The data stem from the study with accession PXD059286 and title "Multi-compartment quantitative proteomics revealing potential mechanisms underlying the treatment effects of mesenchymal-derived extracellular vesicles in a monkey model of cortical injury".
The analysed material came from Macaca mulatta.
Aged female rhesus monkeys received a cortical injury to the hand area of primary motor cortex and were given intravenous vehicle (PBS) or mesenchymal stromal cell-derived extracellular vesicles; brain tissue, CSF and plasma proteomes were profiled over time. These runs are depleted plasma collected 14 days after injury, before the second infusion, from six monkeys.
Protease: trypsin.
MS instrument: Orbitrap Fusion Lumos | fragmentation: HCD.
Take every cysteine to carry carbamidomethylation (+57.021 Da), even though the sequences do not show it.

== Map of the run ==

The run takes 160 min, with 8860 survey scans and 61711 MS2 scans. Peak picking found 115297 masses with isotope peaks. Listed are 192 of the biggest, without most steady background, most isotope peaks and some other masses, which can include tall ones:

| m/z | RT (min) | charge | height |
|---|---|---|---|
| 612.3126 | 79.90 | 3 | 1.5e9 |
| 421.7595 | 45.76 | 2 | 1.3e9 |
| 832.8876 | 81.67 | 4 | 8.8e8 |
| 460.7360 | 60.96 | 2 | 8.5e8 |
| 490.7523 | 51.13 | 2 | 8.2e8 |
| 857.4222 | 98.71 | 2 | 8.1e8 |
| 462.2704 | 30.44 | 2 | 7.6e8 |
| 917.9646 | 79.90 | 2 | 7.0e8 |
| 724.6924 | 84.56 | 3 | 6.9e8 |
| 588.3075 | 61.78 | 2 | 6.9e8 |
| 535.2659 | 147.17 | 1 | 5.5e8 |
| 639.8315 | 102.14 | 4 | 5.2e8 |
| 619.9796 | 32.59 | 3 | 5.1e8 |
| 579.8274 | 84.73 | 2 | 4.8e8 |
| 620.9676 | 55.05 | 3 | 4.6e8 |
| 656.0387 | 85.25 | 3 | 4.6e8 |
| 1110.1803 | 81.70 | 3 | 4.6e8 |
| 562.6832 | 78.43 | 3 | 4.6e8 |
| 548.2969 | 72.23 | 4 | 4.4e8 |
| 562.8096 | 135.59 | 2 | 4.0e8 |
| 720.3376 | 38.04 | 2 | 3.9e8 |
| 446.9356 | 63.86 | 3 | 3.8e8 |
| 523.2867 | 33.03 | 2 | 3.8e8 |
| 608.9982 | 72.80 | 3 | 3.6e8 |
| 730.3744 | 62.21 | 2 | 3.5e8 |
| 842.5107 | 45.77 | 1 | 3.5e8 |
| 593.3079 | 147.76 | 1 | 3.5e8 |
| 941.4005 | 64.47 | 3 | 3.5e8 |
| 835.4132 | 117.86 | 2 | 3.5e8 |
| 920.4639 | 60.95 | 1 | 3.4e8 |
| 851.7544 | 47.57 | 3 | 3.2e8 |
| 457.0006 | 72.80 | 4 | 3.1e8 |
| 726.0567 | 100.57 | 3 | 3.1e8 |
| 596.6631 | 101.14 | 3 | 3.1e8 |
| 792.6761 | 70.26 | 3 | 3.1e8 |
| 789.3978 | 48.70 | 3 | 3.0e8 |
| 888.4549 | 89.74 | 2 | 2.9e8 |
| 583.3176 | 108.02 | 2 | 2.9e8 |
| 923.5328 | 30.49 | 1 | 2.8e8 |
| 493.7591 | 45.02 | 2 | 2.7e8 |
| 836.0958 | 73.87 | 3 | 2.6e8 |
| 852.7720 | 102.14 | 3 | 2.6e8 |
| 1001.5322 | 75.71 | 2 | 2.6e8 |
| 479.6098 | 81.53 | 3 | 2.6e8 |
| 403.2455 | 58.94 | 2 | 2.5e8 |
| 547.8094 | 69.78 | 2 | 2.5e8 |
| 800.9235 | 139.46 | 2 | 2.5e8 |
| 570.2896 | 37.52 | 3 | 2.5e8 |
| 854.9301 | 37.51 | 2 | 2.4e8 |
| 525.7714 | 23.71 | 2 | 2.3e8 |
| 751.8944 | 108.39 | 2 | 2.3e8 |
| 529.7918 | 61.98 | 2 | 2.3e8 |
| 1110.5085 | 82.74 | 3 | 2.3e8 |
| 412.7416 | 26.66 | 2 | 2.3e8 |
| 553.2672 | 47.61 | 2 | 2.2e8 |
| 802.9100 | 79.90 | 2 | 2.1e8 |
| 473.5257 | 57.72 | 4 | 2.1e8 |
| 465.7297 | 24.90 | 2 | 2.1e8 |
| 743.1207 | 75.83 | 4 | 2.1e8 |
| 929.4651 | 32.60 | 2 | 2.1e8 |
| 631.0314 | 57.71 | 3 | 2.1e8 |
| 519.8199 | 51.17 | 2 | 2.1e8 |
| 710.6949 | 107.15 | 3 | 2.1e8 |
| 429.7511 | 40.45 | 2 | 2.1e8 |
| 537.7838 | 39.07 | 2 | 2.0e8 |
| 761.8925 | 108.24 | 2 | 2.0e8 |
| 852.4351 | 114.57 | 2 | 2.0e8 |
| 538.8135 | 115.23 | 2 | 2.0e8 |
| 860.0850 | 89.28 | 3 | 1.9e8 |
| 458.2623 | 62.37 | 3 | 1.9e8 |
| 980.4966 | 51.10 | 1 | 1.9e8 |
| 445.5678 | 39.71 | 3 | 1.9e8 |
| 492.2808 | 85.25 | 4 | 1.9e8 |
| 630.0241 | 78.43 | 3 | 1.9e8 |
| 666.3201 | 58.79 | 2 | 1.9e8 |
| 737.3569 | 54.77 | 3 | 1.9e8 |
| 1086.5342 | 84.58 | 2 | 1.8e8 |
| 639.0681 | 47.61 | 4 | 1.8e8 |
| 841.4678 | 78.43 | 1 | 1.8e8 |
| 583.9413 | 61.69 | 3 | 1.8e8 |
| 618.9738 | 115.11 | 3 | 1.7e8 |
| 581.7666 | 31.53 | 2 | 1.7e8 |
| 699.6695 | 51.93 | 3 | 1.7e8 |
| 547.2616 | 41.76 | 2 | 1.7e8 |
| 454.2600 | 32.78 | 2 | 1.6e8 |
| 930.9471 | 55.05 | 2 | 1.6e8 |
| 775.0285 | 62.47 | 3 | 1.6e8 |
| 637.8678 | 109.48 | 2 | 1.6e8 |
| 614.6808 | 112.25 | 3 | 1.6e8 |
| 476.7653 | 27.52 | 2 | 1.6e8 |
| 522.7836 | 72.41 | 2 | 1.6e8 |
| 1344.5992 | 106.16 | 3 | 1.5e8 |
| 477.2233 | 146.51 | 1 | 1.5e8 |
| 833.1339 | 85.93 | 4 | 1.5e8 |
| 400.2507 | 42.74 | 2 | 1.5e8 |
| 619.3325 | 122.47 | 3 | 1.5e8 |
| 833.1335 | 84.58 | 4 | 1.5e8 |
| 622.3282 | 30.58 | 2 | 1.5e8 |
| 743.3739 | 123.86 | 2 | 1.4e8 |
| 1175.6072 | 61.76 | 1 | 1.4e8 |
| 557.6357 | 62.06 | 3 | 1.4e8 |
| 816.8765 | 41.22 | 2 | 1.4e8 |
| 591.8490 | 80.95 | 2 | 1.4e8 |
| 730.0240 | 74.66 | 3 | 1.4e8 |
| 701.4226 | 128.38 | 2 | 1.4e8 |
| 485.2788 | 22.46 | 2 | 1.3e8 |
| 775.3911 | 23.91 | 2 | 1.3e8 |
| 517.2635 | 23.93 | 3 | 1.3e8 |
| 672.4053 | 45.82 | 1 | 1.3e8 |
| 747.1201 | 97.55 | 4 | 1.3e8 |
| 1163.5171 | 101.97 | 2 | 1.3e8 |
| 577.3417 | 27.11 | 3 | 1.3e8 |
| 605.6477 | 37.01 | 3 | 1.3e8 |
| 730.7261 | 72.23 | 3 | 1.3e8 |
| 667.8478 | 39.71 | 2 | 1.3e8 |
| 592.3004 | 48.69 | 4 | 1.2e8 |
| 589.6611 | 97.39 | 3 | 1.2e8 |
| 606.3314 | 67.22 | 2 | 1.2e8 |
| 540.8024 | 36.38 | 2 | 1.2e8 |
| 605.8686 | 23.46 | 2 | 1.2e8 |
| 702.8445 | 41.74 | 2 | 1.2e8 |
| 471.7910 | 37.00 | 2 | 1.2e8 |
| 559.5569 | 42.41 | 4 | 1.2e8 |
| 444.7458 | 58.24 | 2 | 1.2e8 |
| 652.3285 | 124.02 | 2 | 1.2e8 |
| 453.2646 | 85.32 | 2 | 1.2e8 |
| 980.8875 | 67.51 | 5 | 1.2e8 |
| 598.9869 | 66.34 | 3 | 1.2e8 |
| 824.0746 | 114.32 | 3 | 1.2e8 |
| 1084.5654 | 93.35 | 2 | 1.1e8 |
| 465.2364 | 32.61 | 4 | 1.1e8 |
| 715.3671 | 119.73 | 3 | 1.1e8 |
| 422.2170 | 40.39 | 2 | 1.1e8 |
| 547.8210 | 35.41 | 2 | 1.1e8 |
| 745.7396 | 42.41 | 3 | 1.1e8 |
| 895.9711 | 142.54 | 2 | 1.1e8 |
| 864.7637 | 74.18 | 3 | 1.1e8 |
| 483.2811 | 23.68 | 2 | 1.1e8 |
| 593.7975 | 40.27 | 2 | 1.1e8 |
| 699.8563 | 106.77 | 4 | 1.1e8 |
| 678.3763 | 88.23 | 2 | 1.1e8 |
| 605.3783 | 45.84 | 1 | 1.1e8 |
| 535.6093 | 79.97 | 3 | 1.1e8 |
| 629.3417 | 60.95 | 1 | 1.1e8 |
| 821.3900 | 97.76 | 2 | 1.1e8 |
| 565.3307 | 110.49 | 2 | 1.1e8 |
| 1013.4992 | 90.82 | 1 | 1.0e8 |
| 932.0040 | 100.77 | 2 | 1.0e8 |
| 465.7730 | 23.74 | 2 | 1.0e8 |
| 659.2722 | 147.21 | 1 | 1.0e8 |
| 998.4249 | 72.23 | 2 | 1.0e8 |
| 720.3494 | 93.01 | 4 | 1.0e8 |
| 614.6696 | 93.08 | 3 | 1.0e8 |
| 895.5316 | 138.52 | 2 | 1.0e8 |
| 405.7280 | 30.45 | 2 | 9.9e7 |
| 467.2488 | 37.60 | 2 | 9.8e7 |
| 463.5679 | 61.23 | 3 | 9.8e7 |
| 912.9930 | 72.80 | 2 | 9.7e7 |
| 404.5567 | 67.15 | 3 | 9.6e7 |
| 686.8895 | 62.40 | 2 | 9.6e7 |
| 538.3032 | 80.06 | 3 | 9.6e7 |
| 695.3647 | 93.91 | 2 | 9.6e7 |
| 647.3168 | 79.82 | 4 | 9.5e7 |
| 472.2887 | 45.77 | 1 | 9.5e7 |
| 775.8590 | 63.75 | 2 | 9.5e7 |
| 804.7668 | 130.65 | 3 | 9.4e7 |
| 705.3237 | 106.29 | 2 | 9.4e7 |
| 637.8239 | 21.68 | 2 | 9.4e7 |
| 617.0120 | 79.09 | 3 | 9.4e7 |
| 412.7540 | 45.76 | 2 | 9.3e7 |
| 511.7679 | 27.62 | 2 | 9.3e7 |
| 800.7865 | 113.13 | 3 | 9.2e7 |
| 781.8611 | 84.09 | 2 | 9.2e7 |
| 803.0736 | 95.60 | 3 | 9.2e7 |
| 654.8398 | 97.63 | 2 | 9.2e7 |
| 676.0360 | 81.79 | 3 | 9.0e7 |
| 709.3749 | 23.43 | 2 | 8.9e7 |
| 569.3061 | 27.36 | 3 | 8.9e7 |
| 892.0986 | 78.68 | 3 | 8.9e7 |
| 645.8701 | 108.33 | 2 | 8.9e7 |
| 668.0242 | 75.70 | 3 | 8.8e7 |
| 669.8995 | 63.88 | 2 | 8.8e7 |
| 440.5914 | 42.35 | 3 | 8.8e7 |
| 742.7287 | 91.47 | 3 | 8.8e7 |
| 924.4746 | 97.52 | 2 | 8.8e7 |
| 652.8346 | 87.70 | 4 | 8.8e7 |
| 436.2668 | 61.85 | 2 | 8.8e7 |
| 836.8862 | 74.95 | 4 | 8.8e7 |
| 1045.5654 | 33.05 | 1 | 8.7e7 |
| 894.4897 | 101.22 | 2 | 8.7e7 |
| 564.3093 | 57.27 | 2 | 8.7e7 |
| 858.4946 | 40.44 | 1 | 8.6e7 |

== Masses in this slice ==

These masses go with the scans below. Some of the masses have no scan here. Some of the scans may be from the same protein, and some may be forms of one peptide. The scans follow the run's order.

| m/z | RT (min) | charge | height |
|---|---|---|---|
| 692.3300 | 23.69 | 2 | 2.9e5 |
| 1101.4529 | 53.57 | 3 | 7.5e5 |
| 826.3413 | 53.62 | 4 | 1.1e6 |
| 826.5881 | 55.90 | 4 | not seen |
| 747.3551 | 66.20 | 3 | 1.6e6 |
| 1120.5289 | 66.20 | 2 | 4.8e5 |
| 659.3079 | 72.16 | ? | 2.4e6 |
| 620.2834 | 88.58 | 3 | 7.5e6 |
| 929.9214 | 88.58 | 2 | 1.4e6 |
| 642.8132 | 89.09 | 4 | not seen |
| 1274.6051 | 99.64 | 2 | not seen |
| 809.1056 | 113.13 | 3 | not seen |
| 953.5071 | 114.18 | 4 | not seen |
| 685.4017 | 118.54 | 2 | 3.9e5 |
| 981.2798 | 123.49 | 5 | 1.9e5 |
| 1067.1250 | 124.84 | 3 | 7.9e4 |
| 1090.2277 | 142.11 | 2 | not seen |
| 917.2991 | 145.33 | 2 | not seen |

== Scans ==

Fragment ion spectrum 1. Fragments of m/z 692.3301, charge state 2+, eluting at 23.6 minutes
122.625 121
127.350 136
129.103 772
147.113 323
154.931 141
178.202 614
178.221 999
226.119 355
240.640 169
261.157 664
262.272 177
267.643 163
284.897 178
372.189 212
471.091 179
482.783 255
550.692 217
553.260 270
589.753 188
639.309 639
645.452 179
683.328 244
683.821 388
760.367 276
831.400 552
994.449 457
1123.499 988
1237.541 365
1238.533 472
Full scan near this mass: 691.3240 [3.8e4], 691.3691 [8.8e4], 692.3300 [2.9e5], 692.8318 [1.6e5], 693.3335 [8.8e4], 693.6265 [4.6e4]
Sequence: SGGSDRSIAYENK
Est. probability: 0.90
From: Galectin-3-binding protein (EGK_09048, G7NH09)
Identified fragments: 147.113 y1; 261.157 y2; 553.260 y4; 760.367 b8; 831.400 b9; 994.449 b10; 1123.499 b11; 1237.541 b12; 129.103 y1-H2O; 372.189 y3-H2O; 683.328 precursor-H2O++; 683.821 precursor-NH3++

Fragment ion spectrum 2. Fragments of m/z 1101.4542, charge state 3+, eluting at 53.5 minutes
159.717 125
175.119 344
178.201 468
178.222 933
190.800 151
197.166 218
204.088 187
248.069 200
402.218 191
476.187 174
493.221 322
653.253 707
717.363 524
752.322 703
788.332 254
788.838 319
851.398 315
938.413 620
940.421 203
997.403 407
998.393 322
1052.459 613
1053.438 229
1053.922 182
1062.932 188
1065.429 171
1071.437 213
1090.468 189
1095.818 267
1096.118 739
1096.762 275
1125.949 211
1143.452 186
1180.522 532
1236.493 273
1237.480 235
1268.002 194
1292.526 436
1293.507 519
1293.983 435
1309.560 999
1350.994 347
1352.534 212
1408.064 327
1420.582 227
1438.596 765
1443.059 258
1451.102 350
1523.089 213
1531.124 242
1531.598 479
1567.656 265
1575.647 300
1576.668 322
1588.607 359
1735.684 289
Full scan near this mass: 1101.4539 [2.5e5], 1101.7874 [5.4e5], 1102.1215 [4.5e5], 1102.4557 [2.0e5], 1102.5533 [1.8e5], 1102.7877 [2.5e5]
Sequence: KLCSLDNGECDQFCHEEQNSVVCSCAR
Est. probability: 0.99
From: Coagulation factor X (F10, F7HM21)
Identified fragments: 175.119 y1; 493.221 y4; 653.253 y5; 752.322 y6; 851.398 y7; 938.413 y8; 1052.459 y9; 1180.522 y10; 1309.560 y11; 1438.596 y12; 1575.647 y13; 788.332 y13++; 1735.684 y14; 1143.452 y18++; 1236.493 y20++; 1293.507 y21++; 1350.994 y22++; 402.218 b3; 717.363 b6; 1292.526 b11; 1420.582 b12; 1567.656 b13; 997.403 b16++; 1125.949 b18++; 476.187 y4-NH3; 248.069 internal-CS; 788.838 y13++ 13C

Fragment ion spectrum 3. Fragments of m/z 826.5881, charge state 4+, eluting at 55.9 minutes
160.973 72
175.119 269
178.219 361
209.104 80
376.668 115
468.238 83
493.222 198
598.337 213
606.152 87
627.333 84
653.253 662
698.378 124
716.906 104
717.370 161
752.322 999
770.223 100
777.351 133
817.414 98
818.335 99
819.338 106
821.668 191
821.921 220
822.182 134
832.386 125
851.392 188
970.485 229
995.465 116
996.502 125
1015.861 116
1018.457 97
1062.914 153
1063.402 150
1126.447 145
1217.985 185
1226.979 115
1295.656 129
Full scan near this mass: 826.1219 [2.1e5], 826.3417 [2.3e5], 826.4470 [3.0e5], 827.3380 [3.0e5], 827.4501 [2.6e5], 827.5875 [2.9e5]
Against scan 2, this peptide measures about 0.98 Da heavier. Recurring here: that scan's b6, y1, y4, y5, y6 and y7. Moved by the same mass, divided by the ion's charge: that scan's b18++ to 1126.447.
Sequence: KLCSLDN[Deamidated]GECDQFCHEEQNSVVCSCAR
Est. probability: 0.85
From: Coagulation factor X (F10, F7HM21)
Identified fragments: 175.119 y1; 493.222 y4; 653.253 y5; 752.322 y6; 376.668 y6++; 851.392 y7; 717.370 b6; 832.386 b7; 1018.457 b9; 1126.447 b18++; 1226.979 b20++; 818.335 b20+++; 1217.985 b20-H2O++

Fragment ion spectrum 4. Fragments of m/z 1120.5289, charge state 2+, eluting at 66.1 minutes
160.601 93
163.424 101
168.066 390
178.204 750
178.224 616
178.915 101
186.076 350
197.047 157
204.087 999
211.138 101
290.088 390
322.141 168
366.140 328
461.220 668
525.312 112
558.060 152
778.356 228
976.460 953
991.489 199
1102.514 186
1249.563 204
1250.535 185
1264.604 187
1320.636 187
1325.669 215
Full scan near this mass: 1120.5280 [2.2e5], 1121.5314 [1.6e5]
Sequence: GYTLADNGKACIPTGPYPCGK
Est. probability: 0.90
From: Coagulation factor X (F10, F7HM21)
Identified fragments: 461.220 y4; 778.356 y7; 976.460 y9; 322.141 b3; 991.489 b10; 1264.604 b12

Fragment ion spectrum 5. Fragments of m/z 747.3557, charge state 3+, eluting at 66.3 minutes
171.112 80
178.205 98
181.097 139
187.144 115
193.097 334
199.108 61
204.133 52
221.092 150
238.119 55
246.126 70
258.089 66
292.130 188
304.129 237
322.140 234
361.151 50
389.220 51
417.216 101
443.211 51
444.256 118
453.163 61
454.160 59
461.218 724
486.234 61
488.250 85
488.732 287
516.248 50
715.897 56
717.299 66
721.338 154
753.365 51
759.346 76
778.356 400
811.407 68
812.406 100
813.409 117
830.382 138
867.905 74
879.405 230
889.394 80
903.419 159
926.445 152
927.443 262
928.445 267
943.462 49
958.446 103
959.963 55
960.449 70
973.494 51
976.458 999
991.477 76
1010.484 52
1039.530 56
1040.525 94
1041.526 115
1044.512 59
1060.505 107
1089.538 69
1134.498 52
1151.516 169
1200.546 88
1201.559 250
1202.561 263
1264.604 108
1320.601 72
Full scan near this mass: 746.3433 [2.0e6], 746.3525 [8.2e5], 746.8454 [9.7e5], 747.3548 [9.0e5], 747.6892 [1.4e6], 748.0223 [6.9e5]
The same neutral mass as scan 4, in a different charge state and at about the same time. Recurring here: scan 4's b3, b10, b12, y4, y7 and y9.
Sequence: GYTLADNGKACIPTGPYPCGK
Est. probability: 0.99
From: Coagulation factor X (F10, F7HM21)
Identified fragments: 204.133 y2; 461.218 y4; 721.338 y6; 778.356 y7; 879.405 y8; 976.458 y9; 488.732 y9++; 1089.538 y10; 1320.601 y12; 753.365 y14++; 867.905 y16++; 903.419 y17++; 959.963 y18++; 1010.484 y19++; 221.092 b2; 322.140 b3; 991.477 b10; 1151.516 b11; 1264.604 b12; 443.211 y4-H2O; 958.446 y9-H2O; 304.129 b3-H2O; 417.216 b4-H2O; 488.250 b5-H2O; 1134.498 b11-NH3; 193.097 a2; 171.112 internal-PT-CO; 181.097 internal-PT-H2O; 199.108 internal-PT; 258.089 internal-PC; 516.248 internal-PTGPY

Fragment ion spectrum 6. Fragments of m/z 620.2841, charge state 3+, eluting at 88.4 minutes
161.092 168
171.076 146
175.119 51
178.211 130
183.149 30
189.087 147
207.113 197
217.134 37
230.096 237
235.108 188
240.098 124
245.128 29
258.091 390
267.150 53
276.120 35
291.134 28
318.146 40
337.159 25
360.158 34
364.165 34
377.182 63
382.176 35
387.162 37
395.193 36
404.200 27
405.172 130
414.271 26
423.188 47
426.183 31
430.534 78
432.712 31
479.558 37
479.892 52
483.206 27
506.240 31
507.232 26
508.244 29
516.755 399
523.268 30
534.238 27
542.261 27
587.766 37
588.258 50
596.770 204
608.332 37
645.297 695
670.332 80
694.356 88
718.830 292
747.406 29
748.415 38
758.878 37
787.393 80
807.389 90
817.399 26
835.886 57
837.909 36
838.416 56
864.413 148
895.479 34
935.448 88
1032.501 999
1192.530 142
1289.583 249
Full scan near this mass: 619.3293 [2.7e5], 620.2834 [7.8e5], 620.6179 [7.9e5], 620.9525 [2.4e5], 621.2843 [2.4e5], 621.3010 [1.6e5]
Sequence: STSFFPCPAGHFNSFR
Est. probability: 0.99
From: Galectin-3-binding protein (EGK_09048, G7NH09)
Identified fragments: 175.119 y1; 523.268 y4; 670.332 y5; 807.389 y6; 404.200 y6++; 864.413 y7; 432.712 y7++; 935.448 y8; 1032.501 y9; 516.755 y9++; 1192.530 y10; 596.770 y10++; 1289.583 y11; 645.297 y11++; 718.830 y12++; 835.886 y14++; 189.087 b2; 276.120 b3; 423.188 b4; 506.240 y4-NH3; 395.193 y6-H2O++; 508.244 y9-NH3++; 587.766 y10-H2O++; 588.258 y10-NH3++; 171.076 b2-H2O; 161.092 a2; 207.113 internal-SF-CO; 217.134 internal-FP-CO; 230.096 internal-PC-CO; 235.108 internal-SF; 245.128 internal-FP; 258.091 internal-PC; 364.165 internal-SFF-H2O; 382.176 internal-SFF; 426.183 internal-PCPA; 483.206 internal-PCPAG

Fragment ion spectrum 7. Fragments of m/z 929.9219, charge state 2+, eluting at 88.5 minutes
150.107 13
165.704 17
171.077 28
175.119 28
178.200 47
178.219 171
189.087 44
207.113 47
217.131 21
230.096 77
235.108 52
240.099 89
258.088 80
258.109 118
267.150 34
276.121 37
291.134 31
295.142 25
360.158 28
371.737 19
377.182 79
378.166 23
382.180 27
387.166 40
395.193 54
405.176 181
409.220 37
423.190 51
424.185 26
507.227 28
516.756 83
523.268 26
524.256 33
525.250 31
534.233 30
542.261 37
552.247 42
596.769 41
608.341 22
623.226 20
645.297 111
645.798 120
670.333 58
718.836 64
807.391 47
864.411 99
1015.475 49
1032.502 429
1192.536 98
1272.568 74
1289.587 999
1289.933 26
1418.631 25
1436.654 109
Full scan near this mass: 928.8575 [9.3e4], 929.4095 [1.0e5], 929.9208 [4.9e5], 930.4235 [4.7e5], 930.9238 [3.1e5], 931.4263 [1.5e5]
Same neutral mass as scan 6, in a different charge state and at about the same time. Shared peaks include that scan's y7, y9, y9++, y10, y10++, y11, y11++ and y12++.
Sequence: STSFFPCPAGHFNSFR
Est. probability: 0.99
From: Galectin-3-binding protein (EGK_09048, G7NH09)
Identified fragments: 175.119 y1; 409.220 y3; 523.268 y4; 670.333 y5; 807.391 y6; 864.411 y7; 1032.502 y9; 516.756 y9++; 1192.536 y10; 596.769 y10++; 1289.587 y11; 645.297 y11++; 1436.654 y12; 718.836 y12++; 189.087 b2; 276.121 b3; 423.190 b4; 1015.475 y9-NH3; 1272.568 y11-NH3; 1418.631 y12-H2O; 171.077 b2-H2O; 258.109 b3-H2O; 405.176 b4-H2O; 552.247 b5-H2O; 395.193 a4; 207.113 internal-SF-CO; 235.108 internal-SF; 267.150 internal-FF-CO; 295.142 internal-FF; 382.180 internal-SFF; 645.798 y11++ 13C

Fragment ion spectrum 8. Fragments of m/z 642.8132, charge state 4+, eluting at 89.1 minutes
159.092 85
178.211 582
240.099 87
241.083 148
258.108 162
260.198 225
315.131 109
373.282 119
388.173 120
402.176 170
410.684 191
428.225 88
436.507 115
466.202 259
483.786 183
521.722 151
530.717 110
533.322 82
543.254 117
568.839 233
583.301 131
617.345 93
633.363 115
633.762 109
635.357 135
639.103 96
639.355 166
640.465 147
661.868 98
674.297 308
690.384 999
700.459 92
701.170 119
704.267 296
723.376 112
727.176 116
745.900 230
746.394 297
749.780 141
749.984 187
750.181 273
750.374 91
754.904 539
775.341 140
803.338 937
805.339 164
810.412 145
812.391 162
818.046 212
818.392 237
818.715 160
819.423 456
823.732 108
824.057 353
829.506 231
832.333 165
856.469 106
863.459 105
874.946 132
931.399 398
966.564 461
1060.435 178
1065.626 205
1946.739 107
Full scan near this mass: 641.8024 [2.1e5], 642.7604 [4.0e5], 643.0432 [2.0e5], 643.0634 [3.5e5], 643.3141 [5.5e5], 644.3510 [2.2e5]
Sequence: VGDRDMEQEEGGEAVHEVEVIIK
Est. probability: 0.99
From: Coagulation factor X (F10, F7HM21)
Identified fragments: 260.198 y2; 373.282 y3; 700.459 y6; 829.506 y7; 966.564 y8; 483.786 y8++; 1065.626 y9; 533.322 y9++; 568.839 y10++; 633.363 y11++; 661.868 y12++; 690.384 y13++; 754.904 y14++; 819.423 y15++; 823.732 y22+++; 428.225 b4; 543.254 b5; 674.297 b6; 803.338 b7; 402.176 b7++; 931.399 b8; 466.202 b8++; 1060.435 b9; 530.717 b9++; 745.900 y14-H2O++; 746.394 y14-NH3++; 810.412 y15-H2O++; 874.946 y16-NH3++; 521.722 b9-H2O++; 775.341 a7; 240.099 internal-EQ-H2O; 258.108 internal-EQ; 315.131 internal-GGEA

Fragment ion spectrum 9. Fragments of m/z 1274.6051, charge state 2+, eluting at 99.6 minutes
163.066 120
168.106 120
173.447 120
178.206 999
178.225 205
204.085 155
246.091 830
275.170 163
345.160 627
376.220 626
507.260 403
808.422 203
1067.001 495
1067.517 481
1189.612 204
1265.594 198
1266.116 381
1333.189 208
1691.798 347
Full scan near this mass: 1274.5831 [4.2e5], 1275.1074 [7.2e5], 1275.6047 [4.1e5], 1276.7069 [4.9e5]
Sequence: MNVAPACLPERDWAESTLMTQK
Est. probability: 0.90
From: Coagulation factor X (F10, F7HM21)
Identified fragments: 275.170 y2; 376.220 y3; 507.260 y4; 808.422 y7; 1691.798 y14; 1067.001 y18++; 246.091 b2; 345.160 b3; 1265.594 precursor-H2O++

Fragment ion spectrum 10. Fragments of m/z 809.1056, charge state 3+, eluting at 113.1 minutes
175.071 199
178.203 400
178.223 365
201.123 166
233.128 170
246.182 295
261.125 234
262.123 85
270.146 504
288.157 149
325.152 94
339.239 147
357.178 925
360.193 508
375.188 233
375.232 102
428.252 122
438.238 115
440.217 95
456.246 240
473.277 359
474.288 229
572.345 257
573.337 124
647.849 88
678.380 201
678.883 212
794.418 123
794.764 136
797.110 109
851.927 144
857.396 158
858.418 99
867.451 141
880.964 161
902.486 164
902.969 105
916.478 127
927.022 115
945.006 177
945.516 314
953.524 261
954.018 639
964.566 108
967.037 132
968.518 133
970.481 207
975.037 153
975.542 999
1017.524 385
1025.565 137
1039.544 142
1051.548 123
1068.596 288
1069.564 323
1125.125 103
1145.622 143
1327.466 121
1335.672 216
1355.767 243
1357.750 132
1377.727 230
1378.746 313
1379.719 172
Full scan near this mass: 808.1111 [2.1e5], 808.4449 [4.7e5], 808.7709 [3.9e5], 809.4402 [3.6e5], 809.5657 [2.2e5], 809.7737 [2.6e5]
Sequence: unknown

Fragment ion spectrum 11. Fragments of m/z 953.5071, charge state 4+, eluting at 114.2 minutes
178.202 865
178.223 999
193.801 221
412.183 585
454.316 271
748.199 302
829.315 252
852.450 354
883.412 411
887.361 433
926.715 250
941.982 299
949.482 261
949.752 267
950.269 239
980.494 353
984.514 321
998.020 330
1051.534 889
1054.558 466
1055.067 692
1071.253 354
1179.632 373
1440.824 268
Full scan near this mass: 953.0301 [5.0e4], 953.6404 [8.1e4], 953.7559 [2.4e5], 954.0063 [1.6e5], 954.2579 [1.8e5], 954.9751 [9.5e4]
Sequence: unknown

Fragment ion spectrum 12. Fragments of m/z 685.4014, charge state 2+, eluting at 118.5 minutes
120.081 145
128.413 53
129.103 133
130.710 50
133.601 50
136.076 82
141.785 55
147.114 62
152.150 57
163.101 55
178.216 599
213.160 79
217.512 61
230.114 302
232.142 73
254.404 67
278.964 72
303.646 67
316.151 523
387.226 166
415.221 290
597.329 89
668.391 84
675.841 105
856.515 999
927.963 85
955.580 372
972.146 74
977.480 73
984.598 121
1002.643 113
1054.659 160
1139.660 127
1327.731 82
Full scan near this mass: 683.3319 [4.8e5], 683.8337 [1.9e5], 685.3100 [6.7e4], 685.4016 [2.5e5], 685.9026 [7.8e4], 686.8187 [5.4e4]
Sequence: SDLVVPSELAVLK
Est. probability: 0.90
From: Galectin-3-binding protein (EGK_09048, G7NH09)
Identified fragments: 147.114 y1; 856.515 y8; 955.580 y9; 1054.659 y10; 316.151 b3; 415.221 b4; 129.103 y1-H2O; 387.226 a4; 213.160 internal-LV; 597.329 internal-PSELAV

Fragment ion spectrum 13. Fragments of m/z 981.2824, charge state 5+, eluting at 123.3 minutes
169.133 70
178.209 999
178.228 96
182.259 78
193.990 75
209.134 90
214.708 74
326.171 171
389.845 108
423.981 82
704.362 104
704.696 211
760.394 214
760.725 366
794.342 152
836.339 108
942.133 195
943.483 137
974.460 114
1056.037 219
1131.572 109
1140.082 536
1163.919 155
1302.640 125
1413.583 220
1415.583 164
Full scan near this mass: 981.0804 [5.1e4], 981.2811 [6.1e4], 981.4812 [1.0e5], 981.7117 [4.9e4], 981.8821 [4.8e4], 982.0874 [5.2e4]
Sequence: not identified

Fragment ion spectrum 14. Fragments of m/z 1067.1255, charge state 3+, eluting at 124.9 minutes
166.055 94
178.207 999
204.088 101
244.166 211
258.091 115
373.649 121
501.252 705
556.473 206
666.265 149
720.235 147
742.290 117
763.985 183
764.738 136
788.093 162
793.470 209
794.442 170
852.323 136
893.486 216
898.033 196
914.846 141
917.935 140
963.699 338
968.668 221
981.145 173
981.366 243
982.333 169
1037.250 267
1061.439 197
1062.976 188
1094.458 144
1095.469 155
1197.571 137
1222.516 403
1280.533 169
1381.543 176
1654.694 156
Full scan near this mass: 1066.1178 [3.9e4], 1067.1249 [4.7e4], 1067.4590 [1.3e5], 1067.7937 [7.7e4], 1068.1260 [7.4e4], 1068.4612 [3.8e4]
Sequence: FRCSDGEELQGPGLSWGDFGDWSDPCPK
Est. probability: 0.90
From: Vitelline membrane outer layer protein 1 homolog (VMO1, F7HR94)
Identified fragments: 244.166 y2; 501.252 y4; 1061.439 y9; 666.265 b5; 852.323 b7; 981.366 b8; 1094.458 b9; 1222.516 b10; 1095.469 b9 13C

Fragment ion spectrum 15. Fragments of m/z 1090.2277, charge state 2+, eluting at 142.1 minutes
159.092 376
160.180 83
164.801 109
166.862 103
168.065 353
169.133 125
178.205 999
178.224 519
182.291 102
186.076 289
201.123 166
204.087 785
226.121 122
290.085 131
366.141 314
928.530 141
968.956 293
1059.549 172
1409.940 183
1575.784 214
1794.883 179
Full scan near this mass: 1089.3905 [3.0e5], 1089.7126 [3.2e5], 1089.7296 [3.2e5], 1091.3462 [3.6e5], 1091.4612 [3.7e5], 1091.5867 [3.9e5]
Sequence: none found

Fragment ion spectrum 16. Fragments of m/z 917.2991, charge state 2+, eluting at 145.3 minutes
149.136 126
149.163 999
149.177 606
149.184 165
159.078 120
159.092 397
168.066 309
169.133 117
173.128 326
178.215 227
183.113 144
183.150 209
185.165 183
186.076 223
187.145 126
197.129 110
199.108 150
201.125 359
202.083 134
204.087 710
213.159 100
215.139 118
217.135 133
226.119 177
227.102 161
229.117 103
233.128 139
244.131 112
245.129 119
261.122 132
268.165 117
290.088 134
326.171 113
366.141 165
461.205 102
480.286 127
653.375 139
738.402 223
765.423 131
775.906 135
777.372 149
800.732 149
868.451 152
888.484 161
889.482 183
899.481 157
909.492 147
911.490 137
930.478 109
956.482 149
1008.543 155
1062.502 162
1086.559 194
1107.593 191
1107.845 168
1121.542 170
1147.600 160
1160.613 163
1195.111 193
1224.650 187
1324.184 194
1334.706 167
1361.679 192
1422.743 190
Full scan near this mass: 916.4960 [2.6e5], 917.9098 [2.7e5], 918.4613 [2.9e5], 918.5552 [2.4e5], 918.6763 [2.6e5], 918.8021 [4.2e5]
Sequence: not identified

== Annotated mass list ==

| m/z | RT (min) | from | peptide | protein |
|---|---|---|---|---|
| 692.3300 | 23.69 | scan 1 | SGGSDRSIAYENK | Galectin-3-binding protein (G7NH09) |
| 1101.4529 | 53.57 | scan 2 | KLCSLDNGECDQFCHEEQNSVVCSCAR | F10 |
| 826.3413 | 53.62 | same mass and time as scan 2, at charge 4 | KLCSLDNGECDQFCHEEQNSVVCSCAR | F10 |
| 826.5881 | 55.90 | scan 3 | KLCSLDN[Deamidated]GECDQFCHEEQNSVVCSCAR | F10 |
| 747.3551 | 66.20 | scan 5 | GYTLADNGKACIPTGPYPCGK | F10 |
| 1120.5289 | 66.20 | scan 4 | GYTLADNGKACIPTGPYPCGK | F10 |
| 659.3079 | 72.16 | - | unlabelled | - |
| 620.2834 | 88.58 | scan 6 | STSFFPCPAGHFNSFR | Galectin-3-binding protein (G7NH09) |
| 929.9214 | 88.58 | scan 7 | STSFFPCPAGHFNSFR | Galectin-3-binding protein (G7NH09) |
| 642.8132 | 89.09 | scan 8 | VGDRDMEQEEGGEAVHEVEVIIK | F10 |
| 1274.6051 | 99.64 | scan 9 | MNVAPACLPERDWAESTLMTQK | F10 |
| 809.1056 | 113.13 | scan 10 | unlabelled | - |
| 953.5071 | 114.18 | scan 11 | unlabelled | - |
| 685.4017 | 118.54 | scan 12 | SDLVVPSELAVLK | Galectin-3-binding protein (G7NH09) |
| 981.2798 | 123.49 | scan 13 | unlabelled | - |
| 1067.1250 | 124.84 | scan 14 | FRCSDGEELQGPGLSWGDFGDWSDPCPK | VMO1 |
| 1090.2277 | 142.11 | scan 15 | unlabelled | - |
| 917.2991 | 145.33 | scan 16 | unlabelled | - |

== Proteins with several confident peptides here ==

- Scans 1, 6, 7 and 12: 3 peptides of Galectin-3-binding protein (EGK_09048, G7NH09). These scans cover residues 313-325, 510-522 and 556-571 of its 586 residues.
- Scans 2, 3, 4, 5, 8 and 9: 4 peptides of Coagulation factor X (F10, F7HM21). These scans cover residues 127-174, 288-310 and 336-357 of its 488 residues.